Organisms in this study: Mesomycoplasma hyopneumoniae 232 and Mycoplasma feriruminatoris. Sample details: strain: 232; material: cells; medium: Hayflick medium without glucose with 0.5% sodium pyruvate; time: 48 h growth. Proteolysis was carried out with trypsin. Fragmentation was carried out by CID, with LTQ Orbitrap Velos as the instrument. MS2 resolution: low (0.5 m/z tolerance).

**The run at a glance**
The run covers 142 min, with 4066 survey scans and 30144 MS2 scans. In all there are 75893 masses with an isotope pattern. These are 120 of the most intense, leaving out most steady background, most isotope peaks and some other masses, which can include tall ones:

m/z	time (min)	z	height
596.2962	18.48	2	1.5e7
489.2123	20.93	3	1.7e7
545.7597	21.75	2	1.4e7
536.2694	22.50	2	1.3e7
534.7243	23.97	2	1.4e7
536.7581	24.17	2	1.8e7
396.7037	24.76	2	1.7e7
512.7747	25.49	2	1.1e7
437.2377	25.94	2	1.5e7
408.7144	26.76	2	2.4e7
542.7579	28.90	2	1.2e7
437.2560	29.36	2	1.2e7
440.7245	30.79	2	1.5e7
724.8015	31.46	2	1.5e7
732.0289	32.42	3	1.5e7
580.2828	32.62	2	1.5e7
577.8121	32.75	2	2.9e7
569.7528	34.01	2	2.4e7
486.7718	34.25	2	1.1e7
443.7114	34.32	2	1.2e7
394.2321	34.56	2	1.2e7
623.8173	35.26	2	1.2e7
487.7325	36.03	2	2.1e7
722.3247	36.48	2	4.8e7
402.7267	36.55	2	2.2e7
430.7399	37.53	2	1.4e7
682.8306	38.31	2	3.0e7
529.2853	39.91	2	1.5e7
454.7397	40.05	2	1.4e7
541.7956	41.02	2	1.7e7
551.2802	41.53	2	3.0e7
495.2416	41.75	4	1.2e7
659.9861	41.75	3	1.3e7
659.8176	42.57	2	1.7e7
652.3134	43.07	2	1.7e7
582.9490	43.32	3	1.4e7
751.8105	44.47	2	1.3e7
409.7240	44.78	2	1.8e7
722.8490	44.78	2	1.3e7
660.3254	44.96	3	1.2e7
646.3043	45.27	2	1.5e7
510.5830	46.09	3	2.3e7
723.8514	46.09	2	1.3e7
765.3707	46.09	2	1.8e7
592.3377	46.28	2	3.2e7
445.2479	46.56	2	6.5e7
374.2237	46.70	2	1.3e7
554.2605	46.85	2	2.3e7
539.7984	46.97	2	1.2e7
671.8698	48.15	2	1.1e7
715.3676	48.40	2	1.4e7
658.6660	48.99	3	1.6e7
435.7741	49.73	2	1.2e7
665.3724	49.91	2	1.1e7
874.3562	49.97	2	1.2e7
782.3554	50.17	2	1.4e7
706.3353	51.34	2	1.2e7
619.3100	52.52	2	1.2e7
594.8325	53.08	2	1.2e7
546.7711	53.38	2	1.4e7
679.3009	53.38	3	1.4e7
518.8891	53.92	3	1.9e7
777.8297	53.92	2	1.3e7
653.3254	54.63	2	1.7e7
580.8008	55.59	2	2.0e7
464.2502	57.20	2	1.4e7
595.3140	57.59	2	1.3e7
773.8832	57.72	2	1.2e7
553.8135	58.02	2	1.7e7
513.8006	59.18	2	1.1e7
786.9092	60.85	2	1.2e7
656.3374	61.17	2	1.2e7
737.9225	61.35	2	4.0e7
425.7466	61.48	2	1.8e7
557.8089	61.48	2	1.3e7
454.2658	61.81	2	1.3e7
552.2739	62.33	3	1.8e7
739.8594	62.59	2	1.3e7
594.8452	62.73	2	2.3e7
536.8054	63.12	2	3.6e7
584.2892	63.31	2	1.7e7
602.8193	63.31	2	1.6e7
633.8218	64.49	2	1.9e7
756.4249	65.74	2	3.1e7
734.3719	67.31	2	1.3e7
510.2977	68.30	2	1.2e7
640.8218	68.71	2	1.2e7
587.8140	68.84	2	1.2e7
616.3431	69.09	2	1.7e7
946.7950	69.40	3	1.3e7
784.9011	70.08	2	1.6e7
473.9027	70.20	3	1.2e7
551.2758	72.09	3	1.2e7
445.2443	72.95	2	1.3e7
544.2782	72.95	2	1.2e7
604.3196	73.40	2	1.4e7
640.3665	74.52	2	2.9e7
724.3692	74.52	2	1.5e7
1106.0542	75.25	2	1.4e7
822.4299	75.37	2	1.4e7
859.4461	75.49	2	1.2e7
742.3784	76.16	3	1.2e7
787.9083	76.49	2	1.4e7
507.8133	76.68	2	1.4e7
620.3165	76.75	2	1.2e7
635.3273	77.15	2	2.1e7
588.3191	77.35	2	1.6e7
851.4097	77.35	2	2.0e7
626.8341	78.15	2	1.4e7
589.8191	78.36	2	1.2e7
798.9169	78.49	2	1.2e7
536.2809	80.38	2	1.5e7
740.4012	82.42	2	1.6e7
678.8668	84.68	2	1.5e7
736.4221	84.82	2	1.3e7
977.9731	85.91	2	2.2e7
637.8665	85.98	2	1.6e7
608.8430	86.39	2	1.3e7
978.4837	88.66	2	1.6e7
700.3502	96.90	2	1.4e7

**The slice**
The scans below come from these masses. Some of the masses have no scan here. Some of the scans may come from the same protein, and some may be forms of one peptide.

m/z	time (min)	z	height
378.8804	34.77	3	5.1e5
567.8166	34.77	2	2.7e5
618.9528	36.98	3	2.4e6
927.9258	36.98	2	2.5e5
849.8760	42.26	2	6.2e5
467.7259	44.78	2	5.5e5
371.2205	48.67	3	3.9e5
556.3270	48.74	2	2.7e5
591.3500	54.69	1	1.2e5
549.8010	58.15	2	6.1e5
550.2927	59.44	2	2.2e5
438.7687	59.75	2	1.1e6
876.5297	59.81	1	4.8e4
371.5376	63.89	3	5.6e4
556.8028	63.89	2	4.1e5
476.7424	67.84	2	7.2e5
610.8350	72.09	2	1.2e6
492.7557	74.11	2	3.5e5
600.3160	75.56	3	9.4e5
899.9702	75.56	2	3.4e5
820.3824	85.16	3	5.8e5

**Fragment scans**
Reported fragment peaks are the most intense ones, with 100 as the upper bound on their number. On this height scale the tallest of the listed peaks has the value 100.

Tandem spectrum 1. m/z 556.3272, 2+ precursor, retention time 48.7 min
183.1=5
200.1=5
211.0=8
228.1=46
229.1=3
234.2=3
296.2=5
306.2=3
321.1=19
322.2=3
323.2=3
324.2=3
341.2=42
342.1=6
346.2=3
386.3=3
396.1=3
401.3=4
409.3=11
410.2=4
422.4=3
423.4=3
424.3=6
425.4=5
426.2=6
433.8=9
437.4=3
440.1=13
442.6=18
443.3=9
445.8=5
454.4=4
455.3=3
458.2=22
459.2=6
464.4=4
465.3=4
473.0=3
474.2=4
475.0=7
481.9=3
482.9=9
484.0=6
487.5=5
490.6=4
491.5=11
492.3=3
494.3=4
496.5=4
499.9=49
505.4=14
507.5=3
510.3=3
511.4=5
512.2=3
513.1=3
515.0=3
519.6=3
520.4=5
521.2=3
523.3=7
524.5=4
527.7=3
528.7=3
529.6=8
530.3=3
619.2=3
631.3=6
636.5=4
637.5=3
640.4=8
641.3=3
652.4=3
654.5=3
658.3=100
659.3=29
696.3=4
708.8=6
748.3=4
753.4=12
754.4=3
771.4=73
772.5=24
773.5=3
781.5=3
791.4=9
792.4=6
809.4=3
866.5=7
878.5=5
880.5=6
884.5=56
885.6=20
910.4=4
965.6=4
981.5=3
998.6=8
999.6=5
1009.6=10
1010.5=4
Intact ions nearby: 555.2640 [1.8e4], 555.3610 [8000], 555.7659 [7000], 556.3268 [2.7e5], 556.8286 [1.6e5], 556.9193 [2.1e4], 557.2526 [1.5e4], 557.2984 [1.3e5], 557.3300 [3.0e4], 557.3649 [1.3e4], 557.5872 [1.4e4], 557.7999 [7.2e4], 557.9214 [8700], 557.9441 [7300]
Candidate peptides: {"INLLTVHSSK": "99%"}
Marked peaks: y2 +SK (234.2), y3 +S (321.1), y4 +H (458.2), y6 +TV (658.3), y7 +L (771.4), y8 +L (884.5), y8^2 (442.6), y9 +N (998.6), y9^2 (499.9), b2 +IN (228.1), b3 +L (341.2), b7 (791.4), b8 +S (878.5), b9 +S (965.6), y6-18 (640.4), y7-18 (753.4), y8-18 (866.5), y8-18^2 (433.8), y9-17 (981.5), b2-17 (211.0), b3-18 (323.2), b6-18 (636.5), a2 (200.1), a4 (426.2), y4 isotope (459.2), y6 isotope (659.3), y7 isotope (772.5), y8 isotope (885.6), y9 isotope (999.6)

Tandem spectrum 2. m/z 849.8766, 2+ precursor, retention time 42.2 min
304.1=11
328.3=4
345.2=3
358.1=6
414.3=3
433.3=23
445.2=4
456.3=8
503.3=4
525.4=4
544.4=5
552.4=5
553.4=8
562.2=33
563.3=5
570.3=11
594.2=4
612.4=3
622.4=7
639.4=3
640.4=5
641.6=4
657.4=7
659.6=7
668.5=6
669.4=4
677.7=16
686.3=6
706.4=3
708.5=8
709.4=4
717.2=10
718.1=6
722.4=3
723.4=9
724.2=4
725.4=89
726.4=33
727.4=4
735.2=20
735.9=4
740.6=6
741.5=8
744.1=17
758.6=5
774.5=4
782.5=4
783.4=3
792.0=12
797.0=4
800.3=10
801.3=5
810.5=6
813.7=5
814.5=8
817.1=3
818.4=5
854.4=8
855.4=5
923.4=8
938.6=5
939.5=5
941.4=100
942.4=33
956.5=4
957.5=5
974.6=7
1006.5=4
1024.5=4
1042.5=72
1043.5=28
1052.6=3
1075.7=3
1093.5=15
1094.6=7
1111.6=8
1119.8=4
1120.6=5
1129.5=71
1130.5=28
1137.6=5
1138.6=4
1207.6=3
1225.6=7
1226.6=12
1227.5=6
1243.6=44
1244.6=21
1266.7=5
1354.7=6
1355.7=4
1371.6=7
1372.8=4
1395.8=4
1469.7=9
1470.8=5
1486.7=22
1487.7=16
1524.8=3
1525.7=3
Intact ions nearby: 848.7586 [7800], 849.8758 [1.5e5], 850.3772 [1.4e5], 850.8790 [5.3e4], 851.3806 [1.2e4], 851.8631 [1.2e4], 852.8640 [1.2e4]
Candidate peptides: {"VLDQNSTSEYEEER": "99%"}
Marked peaks: y2 +ER (304.1), y3 +E (433.3), y4 +E (562.2), y5 +Y (725.4), y6 +E (854.4), y7 +S (941.4), y8 +T (1042.5), y9 +S (1129.5), y10 +N (1243.6), y11 +Q (1371.6), y12 +D (1486.7), y12^2 (744.1), y13^2 +L (800.3), b3 +VLD (328.3), b4 +Q (456.3), b5 +N (570.3), b6 +S (657.4), b10 (1137.6), b11 +E (1266.7), y4-18 (544.4), y7-18 (923.4), y8-18 (1024.5), y9-18 (1111.6), y10-18 (1225.6), y10-17 (1226.6), b5-18 (552.4), b5-17 (553.4), b6-18 (639.4), b6-17 (640.4), b9-18 (956.5), b9-17 (957.5), b10-17 (1120.6), y4 isotope (563.3), y5 isotope (726.4), y6 isotope (855.4), y7 isotope (942.4), y8 isotope (1043.5), y9 isotope (1130.5), b10 isotope (1138.6), y10-17 isotope (1227.5), y10 isotope (1244.6), y11 isotope (1372.8), y12 isotope (1487.7)

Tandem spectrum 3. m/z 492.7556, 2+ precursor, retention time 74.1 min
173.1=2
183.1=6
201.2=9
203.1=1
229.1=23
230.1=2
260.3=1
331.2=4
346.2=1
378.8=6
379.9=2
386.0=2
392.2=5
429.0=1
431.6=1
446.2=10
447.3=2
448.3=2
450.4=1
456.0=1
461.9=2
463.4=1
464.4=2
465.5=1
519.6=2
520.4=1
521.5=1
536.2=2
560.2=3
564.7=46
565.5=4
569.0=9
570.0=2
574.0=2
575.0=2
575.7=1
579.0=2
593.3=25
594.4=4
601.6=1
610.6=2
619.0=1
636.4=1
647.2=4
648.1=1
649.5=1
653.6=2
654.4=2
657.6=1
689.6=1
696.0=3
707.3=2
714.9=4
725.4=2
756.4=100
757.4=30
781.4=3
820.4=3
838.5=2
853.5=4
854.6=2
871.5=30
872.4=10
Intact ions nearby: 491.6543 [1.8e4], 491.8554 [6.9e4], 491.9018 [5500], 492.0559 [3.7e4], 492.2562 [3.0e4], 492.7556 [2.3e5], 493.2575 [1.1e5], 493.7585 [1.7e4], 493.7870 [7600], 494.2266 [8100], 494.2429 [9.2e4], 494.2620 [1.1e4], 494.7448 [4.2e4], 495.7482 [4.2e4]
Candidate peptides: {"IDYFDAIK": "99%"}
Marked peaks: y3 +AIK (331.2), y4 +D (446.2), y5 +F (593.3), y6 +Y (756.4), y6^2 (378.8), y7 +D (871.5), b2 +ID (229.1), b3 +Y (392.2), y7-18 (853.5), b7-18 (820.4), a2 (201.2), y4 isotope (447.3), y5 isotope (594.4), y6 isotope (757.4), y7-18 isotope (854.6), y7 isotope (872.4)

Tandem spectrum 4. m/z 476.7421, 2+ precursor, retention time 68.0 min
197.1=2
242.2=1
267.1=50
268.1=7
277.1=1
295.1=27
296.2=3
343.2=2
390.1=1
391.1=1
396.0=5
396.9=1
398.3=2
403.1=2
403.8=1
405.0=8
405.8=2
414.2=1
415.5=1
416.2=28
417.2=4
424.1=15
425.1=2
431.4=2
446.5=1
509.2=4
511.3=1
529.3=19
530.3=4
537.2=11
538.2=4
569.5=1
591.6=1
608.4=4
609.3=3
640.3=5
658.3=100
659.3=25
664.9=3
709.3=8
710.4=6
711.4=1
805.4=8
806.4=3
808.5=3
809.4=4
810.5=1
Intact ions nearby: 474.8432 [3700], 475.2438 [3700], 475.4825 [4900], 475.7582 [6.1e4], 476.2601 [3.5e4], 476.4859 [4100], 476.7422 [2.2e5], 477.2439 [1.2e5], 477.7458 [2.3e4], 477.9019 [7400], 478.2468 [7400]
Candidate peptides: {"FFEIPGDK": "99%"}
Marked peaks: y4 (416.2), y5 +I (529.3), y6 +E (658.3), y7 +F (805.4), b2 +FF (295.1), b3 +E (424.1), b4 +I (537.2), y6-18 (640.3), a2 (267.1), a3 (396.0), a4 (509.2), y4 isotope (417.2), b3 isotope (425.1), y5 isotope (530.3), b4 isotope (538.2), y6 isotope (659.3)

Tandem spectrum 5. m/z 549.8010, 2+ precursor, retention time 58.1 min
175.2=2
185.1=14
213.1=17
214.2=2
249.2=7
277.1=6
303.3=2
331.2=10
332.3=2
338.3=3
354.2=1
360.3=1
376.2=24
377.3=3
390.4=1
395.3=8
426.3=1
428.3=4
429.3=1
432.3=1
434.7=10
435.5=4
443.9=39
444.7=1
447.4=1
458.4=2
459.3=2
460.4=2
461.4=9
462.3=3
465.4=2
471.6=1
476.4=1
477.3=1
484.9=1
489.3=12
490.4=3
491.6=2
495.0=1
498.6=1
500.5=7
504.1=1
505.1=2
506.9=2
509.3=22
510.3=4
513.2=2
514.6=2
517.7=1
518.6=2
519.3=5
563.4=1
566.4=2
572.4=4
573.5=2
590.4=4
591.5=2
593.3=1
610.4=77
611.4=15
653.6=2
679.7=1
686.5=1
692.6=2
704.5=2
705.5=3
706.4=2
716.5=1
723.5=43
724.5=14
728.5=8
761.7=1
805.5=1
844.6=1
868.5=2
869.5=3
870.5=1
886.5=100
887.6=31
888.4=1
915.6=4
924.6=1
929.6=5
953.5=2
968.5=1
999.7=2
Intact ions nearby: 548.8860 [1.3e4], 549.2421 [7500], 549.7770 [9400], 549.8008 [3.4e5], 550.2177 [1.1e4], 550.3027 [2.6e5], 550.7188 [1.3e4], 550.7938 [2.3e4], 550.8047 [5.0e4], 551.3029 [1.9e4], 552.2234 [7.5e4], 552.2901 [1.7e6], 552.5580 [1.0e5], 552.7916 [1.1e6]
Candidate peptides: {"VLYITNGYR": "99%"}
Marked peaks: y2 +YR (338.3), y3 +G (395.3), y4 +N (509.3), y5 +T (610.4), y6 +I (723.5), y7 +Y (886.5), y7^2 (443.9), y8^2 +L (500.5), b2 +VL (213.1), b3 +Y (376.2), b4 +I (489.3), b5 +T (590.4), b6 +N (704.5), y6-18 (705.5), y7-17 (869.5), y7-18^2 (434.7), b5-18 (572.4), a2 (185.1), a4 (461.4), b4 isotope (490.4), y4 isotope (510.3), b5-18 isotope (573.5), b5 isotope (591.5), y5 isotope (611.4), y6 isotope (724.5), y7-17 isotope (870.5), y7 isotope (887.6)

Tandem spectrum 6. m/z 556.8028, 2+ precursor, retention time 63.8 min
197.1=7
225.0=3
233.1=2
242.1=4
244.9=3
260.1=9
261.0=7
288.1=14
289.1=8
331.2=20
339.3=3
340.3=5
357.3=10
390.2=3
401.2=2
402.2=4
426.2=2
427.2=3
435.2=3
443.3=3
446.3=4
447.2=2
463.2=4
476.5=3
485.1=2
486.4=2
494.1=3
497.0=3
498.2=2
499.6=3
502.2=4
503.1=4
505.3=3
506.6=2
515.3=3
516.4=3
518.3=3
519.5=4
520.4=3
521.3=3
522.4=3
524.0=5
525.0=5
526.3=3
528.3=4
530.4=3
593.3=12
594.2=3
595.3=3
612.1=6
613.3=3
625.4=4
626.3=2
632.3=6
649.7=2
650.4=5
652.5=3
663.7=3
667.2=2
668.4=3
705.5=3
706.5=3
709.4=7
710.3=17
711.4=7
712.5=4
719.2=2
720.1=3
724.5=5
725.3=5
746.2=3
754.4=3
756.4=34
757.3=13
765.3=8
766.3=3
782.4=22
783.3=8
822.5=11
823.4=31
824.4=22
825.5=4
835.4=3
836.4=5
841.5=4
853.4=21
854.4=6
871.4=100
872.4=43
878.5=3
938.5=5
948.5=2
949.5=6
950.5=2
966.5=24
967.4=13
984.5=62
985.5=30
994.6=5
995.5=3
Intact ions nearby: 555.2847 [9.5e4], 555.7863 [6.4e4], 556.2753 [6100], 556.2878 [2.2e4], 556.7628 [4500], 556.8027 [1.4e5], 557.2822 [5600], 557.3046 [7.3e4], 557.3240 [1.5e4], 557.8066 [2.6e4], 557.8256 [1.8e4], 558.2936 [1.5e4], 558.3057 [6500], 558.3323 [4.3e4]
Relative to scan 3, the neutral mass is about 128.09 Da heavier. Shared peaks include scan 3's y3, y4, y5, y6 and y7. Shifted by that mass: that scan's b2 to 357.3 (b3 here).
Candidate peptides: {"KIDYFDAIK": "99%"}
Marked peaks: y2 +IK (260.1), y3 +A (331.2), y4 +D (446.3), y5 +F (593.3), y6 +Y (756.4), y7 +D (871.4), y8 +I (984.5), b3 +KID (357.3), b6 +YFD (782.4), b7 +A (853.4), b8 +I (966.5), y5-18^2 (288.1), b3-18 (339.3), b5-17 (650.4), b6-17 (765.3), b7-18 (835.4), b7-17 (836.4), b8-18 (948.5), b8-17 (949.5), y5 isotope (594.2), y6 isotope (757.3), b6-17 isotope (766.3), b6 isotope (783.3), y7 isotope (872.4), b8-17 isotope (950.5), y8 isotope (985.5)

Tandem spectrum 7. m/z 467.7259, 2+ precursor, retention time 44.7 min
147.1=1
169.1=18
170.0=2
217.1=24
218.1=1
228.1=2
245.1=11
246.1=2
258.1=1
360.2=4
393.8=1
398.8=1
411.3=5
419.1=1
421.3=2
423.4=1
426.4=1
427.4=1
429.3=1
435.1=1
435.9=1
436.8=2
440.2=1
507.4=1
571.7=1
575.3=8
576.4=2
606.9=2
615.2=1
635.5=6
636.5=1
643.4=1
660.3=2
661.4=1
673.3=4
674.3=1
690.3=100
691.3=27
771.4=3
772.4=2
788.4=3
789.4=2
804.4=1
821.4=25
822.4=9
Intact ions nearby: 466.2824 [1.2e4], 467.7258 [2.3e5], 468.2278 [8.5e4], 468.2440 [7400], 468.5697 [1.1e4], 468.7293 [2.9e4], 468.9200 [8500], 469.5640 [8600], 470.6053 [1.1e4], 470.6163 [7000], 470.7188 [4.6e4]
Candidate peptides: {"IMDNWQK": "99%"}
Marked peaks: y4 (575.3), y5 +D (690.3), y6 +M (821.4), y6^2 (411.3), b2 +IM (245.1), b3 +D (360.2), b6 +NWQ (788.4), y5-17 (673.3), b6-17 (771.4), a2 (217.1), y4 isotope (576.4), y5-17 isotope (674.3), y5 isotope (691.3), y6 isotope (822.4)

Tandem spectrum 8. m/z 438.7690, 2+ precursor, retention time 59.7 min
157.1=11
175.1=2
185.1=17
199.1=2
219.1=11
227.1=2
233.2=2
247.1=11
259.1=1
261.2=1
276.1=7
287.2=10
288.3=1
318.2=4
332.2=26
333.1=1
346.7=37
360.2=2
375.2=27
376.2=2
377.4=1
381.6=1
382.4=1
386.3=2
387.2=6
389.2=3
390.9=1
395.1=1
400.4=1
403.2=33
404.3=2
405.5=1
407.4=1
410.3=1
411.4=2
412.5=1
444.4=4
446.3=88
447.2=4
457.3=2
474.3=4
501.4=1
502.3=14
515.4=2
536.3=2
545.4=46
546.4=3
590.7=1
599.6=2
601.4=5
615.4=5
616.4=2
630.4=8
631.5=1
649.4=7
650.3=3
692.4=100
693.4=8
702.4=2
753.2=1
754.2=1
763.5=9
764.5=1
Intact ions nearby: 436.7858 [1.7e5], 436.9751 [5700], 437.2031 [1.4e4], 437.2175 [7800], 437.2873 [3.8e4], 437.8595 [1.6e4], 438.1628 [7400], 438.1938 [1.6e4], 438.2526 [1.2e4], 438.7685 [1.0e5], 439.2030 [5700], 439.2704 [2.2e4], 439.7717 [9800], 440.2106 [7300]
Candidate peptides: {"LAFVAVTR": "99%"}
Marked peaks: y2 +TR (276.1), y3 +V (375.2), y4 +A (446.3), y5 +V (545.4), y6 +F (692.4), y6^2 (346.7), y7 +A (763.5), b2 +LA (185.1), b3 +F (332.2), b5 +VA (502.3), b6 +V (601.4), a4 (403.2), a5 (474.3), y1-18 or a2 (157.1), y3 isotope (376.2), y4 isotope (447.2), y5 isotope (546.4), y6 isotope (693.4), y7 isotope (764.5)

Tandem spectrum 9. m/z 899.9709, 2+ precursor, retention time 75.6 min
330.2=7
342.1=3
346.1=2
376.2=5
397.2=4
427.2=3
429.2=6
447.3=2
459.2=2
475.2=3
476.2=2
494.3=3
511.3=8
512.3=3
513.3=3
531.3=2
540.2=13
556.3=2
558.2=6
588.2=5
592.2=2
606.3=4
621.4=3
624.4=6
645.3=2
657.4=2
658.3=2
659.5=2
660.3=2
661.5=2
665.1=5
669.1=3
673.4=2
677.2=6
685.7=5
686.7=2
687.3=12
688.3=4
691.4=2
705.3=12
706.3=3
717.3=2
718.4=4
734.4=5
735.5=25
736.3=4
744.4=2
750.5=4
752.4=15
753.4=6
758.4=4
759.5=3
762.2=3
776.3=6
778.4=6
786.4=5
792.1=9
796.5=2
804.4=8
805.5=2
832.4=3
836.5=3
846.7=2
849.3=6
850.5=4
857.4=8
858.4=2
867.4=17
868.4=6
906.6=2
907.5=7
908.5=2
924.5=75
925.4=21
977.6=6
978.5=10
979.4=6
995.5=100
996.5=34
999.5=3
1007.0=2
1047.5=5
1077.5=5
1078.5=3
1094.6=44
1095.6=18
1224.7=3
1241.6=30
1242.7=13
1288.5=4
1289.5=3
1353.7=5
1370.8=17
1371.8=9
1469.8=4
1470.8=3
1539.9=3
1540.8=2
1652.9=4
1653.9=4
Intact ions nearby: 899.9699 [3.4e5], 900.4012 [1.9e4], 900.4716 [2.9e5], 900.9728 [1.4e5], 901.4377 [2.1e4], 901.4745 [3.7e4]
Candidate peptides: {"SEIVEFVAGDQINHLK": "99%"}
Marked peaks: y3 +HLK (397.2), y4 +N (511.3), y5 +I (624.4), y6 +Q (752.4), y7 +D (867.4), y8 +G (924.5), y9 +A (995.5), y10 +V (1094.6), y11 +F (1241.6), y12 +E (1370.8), y13 +V (1469.8), y14^2 +I (792.1), b3 +SEI (330.2), b4 +V (429.2), b5 +E (558.2), b6 +F (705.3), b7 +V (804.4), b10 +AGD (1047.5), b12 +QI (1288.5), b15 +NHL (1652.9), y4-17 (494.3), y5-18 (606.3), y6-18 (734.4), y8-17 (907.5), y9-18 (977.6), y9-17 (978.5), y10-17 (1077.5), y12-17 (1353.7), b5-18 (540.2), b6-18 (687.3), b7-18 (786.4), b8-18 (857.4), a7 (776.3), y13^2 or y6-17 (735.5), y4 isotope (512.3), b6 isotope (706.3), y6 isotope (753.4), b7 isotope (805.5), b8-18 isotope (858.4), y7 isotope (868.4), y8-17 isotope (908.5), y8 isotope (925.4), y9-17 isotope (979.4), y9 isotope (996.5), y10-17 isotope (1078.5), y10 isotope (1095.6), y11 isotope (1242.7), b12 isotope (1289.5), y12 isotope (1371.8), y13 isotope (1470.8), b15 isotope (1653.9)

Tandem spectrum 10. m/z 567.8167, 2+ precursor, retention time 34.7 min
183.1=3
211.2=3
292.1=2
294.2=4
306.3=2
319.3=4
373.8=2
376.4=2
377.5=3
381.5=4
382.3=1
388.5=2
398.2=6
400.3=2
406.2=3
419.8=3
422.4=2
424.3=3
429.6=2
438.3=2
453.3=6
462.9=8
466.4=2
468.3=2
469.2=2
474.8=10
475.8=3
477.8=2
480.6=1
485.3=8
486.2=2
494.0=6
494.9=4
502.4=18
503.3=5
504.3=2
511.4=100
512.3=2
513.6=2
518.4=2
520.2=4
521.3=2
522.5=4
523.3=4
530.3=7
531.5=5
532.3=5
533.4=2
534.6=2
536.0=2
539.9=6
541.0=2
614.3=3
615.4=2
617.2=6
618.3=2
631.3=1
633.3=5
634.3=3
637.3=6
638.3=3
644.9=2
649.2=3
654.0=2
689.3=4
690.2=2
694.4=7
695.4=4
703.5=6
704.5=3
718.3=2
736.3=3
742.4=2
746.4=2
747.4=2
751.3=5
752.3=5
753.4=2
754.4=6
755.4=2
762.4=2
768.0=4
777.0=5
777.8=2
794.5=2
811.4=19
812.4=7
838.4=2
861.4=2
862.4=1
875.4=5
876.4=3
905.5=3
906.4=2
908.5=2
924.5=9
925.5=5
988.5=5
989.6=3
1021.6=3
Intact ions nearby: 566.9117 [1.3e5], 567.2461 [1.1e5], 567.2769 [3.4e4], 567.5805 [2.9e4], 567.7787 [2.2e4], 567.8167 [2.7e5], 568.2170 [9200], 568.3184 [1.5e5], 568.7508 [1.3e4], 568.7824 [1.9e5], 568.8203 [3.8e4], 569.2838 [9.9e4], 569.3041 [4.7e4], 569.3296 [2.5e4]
Candidate peptides: {"IPLGHDNQLK": "99%"}
Marked peaks: y4 (502.4), y6 +HD (754.4), y7 +G (811.4), y8 +L (924.5), y8^2 (462.9), y9 +P (1021.6), y9^2 (511.4), b2 +IP (211.2), b5 +LGH (518.4), b6 +D (633.3), b7 +N (747.4), b8 +Q (875.4), b9 +L (988.5), y4-17 (485.3), a2 (183.1), y4-17 isotope (486.2), y4 isotope (503.3), y6 isotope (755.4), y7 isotope (812.4), b8 isotope (876.4), y8 isotope (925.5), b9 isotope (989.6)

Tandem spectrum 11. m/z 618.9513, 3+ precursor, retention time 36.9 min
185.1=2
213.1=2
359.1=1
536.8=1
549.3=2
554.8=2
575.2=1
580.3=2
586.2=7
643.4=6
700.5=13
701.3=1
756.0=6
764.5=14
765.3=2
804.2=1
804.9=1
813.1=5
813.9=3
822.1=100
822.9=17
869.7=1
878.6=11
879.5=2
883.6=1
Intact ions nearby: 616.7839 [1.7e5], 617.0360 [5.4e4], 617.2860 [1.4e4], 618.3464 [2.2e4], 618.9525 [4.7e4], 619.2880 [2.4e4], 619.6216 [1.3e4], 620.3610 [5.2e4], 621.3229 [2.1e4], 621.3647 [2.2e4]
Candidate peptides: {"VLDQNSTSEYEEERR": "90%"}
Marked peaks: y10^2 (643.4), y11^2 +N (700.5), y12^2 +Q (764.5), y13^2 +D (822.1), y14^2 +L (878.6), y14^3 (586.2)

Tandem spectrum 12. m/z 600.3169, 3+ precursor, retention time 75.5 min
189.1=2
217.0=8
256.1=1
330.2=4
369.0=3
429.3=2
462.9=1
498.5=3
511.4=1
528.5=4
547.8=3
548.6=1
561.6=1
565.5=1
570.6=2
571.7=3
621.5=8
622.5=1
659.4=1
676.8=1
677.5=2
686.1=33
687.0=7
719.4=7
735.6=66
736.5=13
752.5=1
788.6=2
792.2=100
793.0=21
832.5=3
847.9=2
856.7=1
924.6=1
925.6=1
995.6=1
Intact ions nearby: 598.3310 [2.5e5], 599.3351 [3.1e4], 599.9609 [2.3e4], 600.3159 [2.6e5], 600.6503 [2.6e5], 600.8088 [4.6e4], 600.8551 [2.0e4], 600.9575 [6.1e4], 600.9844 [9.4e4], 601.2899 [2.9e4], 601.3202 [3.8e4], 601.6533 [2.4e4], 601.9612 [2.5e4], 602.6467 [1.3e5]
The same neutral mass as scan 9, in a different charge state and at about the same time. Recurring here: that scan's b3, y9 and y14^2.
Candidate peptides: {"SEIVEFVAGDQINHLK": "99%"}
Marked peaks: y9 (995.6), y9^2 (498.5), y10^2 +V (547.8), y11^2 +F (621.5), y12^2 +E (686.1), y13^2 +V (735.6), y14^2 +I (792.2), y14^3 (528.5), y15^3 +E (571.7), b2 +SE (217.0), b3 +I (330.2), a2 (189.1)

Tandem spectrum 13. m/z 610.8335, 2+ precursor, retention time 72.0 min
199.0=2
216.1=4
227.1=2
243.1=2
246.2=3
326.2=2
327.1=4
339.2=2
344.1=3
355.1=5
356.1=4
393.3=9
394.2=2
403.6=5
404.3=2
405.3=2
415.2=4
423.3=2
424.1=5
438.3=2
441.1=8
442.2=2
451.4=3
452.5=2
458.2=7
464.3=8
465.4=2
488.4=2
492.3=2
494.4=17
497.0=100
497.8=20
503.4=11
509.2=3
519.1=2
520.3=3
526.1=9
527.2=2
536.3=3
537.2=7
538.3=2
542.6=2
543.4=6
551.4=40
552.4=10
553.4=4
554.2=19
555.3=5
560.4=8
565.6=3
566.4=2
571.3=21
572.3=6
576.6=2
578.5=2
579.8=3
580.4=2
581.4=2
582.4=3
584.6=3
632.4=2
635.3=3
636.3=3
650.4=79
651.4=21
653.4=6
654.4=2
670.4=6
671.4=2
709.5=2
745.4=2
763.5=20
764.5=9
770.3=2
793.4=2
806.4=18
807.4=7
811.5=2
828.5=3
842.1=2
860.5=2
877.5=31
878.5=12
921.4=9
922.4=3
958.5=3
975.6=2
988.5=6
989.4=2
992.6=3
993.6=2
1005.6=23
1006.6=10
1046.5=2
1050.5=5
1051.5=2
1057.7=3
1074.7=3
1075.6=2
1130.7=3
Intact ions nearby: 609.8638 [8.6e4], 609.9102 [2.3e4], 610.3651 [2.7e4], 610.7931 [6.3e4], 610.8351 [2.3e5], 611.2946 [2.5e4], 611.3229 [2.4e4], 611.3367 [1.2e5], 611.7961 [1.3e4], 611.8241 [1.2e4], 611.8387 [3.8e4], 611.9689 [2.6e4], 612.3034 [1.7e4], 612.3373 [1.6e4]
Candidate peptides: {"TNQNIVSAFVK": "99%"}
Marked peaks: y2 +VK (246.2), y3 +F (393.3), y4 +A (464.3), y5 +S (551.4), y6 +V (650.4), y7 +I (763.5), y8 +N (877.5), y9 +Q (1005.6), y9^2 (503.4), b2 +TN (216.1), b3 +Q (344.1), b4 +N (458.2), b5 +I (571.3), b6 +V (670.4), b8 +SA (828.5), b10 +FV (1074.7), y9-17 (988.5), y9-18^2 (494.4), b2-17 (199.0), b3-17 (327.1), b4-17 (441.1), b5-17 (554.2), b6-17 (653.4), b9-17 (958.5), y3 isotope (394.2), b4-17 isotope (442.2), y4 isotope (465.4), y5 isotope (552.4), b5-17 isotope (555.3), b5 isotope (572.3), y6 isotope (651.4), b6-17 isotope (654.4), b6 isotope (671.4), y7 isotope (764.5), y8 isotope (878.5), y9-17 isotope (989.4), y9 isotope (1006.6), b10 isotope (1075.6)

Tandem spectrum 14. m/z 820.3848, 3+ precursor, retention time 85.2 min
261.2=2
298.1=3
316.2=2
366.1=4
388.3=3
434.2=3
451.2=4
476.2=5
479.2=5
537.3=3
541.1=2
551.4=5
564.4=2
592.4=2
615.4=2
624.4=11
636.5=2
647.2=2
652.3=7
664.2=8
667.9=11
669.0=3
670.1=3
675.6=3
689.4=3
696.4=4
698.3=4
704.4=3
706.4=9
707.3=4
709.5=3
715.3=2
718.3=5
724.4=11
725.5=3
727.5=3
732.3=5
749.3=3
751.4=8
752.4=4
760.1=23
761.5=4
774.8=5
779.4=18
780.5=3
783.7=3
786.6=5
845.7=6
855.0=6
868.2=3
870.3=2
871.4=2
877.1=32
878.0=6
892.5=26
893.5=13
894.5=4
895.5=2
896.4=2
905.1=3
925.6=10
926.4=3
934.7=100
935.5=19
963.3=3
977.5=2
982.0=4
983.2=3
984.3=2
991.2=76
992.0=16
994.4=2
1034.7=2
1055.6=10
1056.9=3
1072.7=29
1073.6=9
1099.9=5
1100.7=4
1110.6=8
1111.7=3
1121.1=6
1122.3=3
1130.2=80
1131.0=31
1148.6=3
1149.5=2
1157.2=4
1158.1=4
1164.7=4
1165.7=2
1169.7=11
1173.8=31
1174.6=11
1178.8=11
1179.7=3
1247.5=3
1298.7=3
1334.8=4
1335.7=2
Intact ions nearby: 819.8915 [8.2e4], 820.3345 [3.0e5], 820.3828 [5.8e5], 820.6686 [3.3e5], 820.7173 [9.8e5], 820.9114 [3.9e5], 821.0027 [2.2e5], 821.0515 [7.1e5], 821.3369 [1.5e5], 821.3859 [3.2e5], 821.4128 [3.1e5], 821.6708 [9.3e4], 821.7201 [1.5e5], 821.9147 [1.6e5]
Candidate peptides: {"LSDYLDYAAISHFEQTESQNK": "99%"}
Marked peaks: y2 +NK (261.2), y4 +SQ (476.2), y6 +TE (706.4), y9 +FEQ (1110.6), y10 +H (1247.5), y10^2 (624.4), y11^2 +S (667.9), y12^2 +I (724.4), y13^2 +A (760.1), y15^2 +YA (877.1), y16^2 +D (934.7), y17^2 +L (991.2), y18^2 +Y (1072.7), y19^2 +D (1130.2), y20^2 +S (1173.8), b3 +LSD (316.2), b4 +Y (479.2), b5 +L (592.4), b7 +DY (870.3), y16-18^2 (925.6), b3-18 (298.1), y9 isotope (1111.7)

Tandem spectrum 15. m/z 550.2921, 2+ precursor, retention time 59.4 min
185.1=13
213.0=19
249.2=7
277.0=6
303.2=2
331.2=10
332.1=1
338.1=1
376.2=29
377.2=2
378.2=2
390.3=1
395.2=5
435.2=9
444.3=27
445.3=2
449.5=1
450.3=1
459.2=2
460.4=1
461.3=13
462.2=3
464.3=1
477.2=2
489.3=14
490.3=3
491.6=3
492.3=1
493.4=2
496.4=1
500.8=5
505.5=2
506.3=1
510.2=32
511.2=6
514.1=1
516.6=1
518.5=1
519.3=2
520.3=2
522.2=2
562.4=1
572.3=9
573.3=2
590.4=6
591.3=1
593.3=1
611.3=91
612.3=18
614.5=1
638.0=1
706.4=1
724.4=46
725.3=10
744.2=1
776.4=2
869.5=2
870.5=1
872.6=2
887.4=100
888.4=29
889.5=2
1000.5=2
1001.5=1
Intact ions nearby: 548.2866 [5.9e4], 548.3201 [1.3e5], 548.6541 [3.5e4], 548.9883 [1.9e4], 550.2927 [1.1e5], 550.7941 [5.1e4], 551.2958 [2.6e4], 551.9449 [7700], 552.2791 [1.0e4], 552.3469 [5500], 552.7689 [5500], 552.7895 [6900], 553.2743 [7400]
Relative to scan 5, the neutral mass is about 0.98 Da heavier. Shared peaks include scan 5's b2, b3, b4, b5, y3, y7^2 and y8^2.
Candidate peptides: {"VLYITN[Deamidated]GYR": "99%"}
Marked peaks: y3 +GYR (395.2), y4 +N[Deamidated] (510.2), y5 +T (611.3), y6 +I (724.4), y7 +Y (887.4), y7^2 (444.3), y8 +L (1000.5), y8^2 (500.8), b2 +VL (213.0), b3 +Y (376.2), b4 +I (489.3), b5 +T (590.4), y7-18 (869.5), y7-18^2 (435.2), b5-18 (572.3), a2 (185.1), a4 (461.3), b4 isotope (490.3), y4 isotope (511.2), b5-18 isotope (573.3), b5 isotope (591.3), y5 isotope (612.3), y6 isotope (725.3), y7-18 isotope (870.5), y7 isotope (888.4), y8 isotope (1001.5)

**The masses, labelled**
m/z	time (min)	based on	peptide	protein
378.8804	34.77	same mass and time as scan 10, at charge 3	IPLGHDNQLK	pcrA
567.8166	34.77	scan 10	IPLGHDNQLK	pcrA
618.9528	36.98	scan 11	VLDQNSTSEYEEERR	pcrA
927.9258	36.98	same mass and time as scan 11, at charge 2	VLDQNSTSEYEEERR	pcrA
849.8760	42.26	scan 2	VLDQNSTSEYEEER	pcrA
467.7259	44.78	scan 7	IMDNWQK	pcrA
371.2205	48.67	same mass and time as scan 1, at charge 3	INLLTVHSSK	pcrA
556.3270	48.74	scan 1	INLLTVHSSK	pcrA
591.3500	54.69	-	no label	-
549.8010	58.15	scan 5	VLYITNGYR	pcrA
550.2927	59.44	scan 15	VLYITN[Deamidated]GYR	pcrA
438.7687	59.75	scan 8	LAFVAVTR	pcrA
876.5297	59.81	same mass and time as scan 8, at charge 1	LAFVAVTR	pcrA
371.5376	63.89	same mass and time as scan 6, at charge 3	KIDYFDAIK	pcrA
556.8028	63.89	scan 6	KIDYFDAIK	pcrA
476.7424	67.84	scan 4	FFEIPGDK	pcrA
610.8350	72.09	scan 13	TNQNIVSAFVK	pcrA
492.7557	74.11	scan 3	IDYFDAIK	pcrA
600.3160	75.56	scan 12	SEIVEFVAGDQINHLK	pcrA
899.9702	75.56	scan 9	SEIVEFVAGDQINHLK	pcrA
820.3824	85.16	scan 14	LSDYLDYAAISHFEQTESQNK	pcrA

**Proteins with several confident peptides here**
- Scans 1, 2, 3, 4, 5, 6, 7, 8, 9, 10, 11, 12, 13, 14 and 15: 13 peptides of DNA 3'-5' helicase (pcrA, Q600N7, Mesomycoplasma hyopneumoniae). These scans cover residues 488-497, 536-544, 562-568, 575-605, 627-649, 653-661, 675-685, 713-728 and 746-753 of its 769 residues.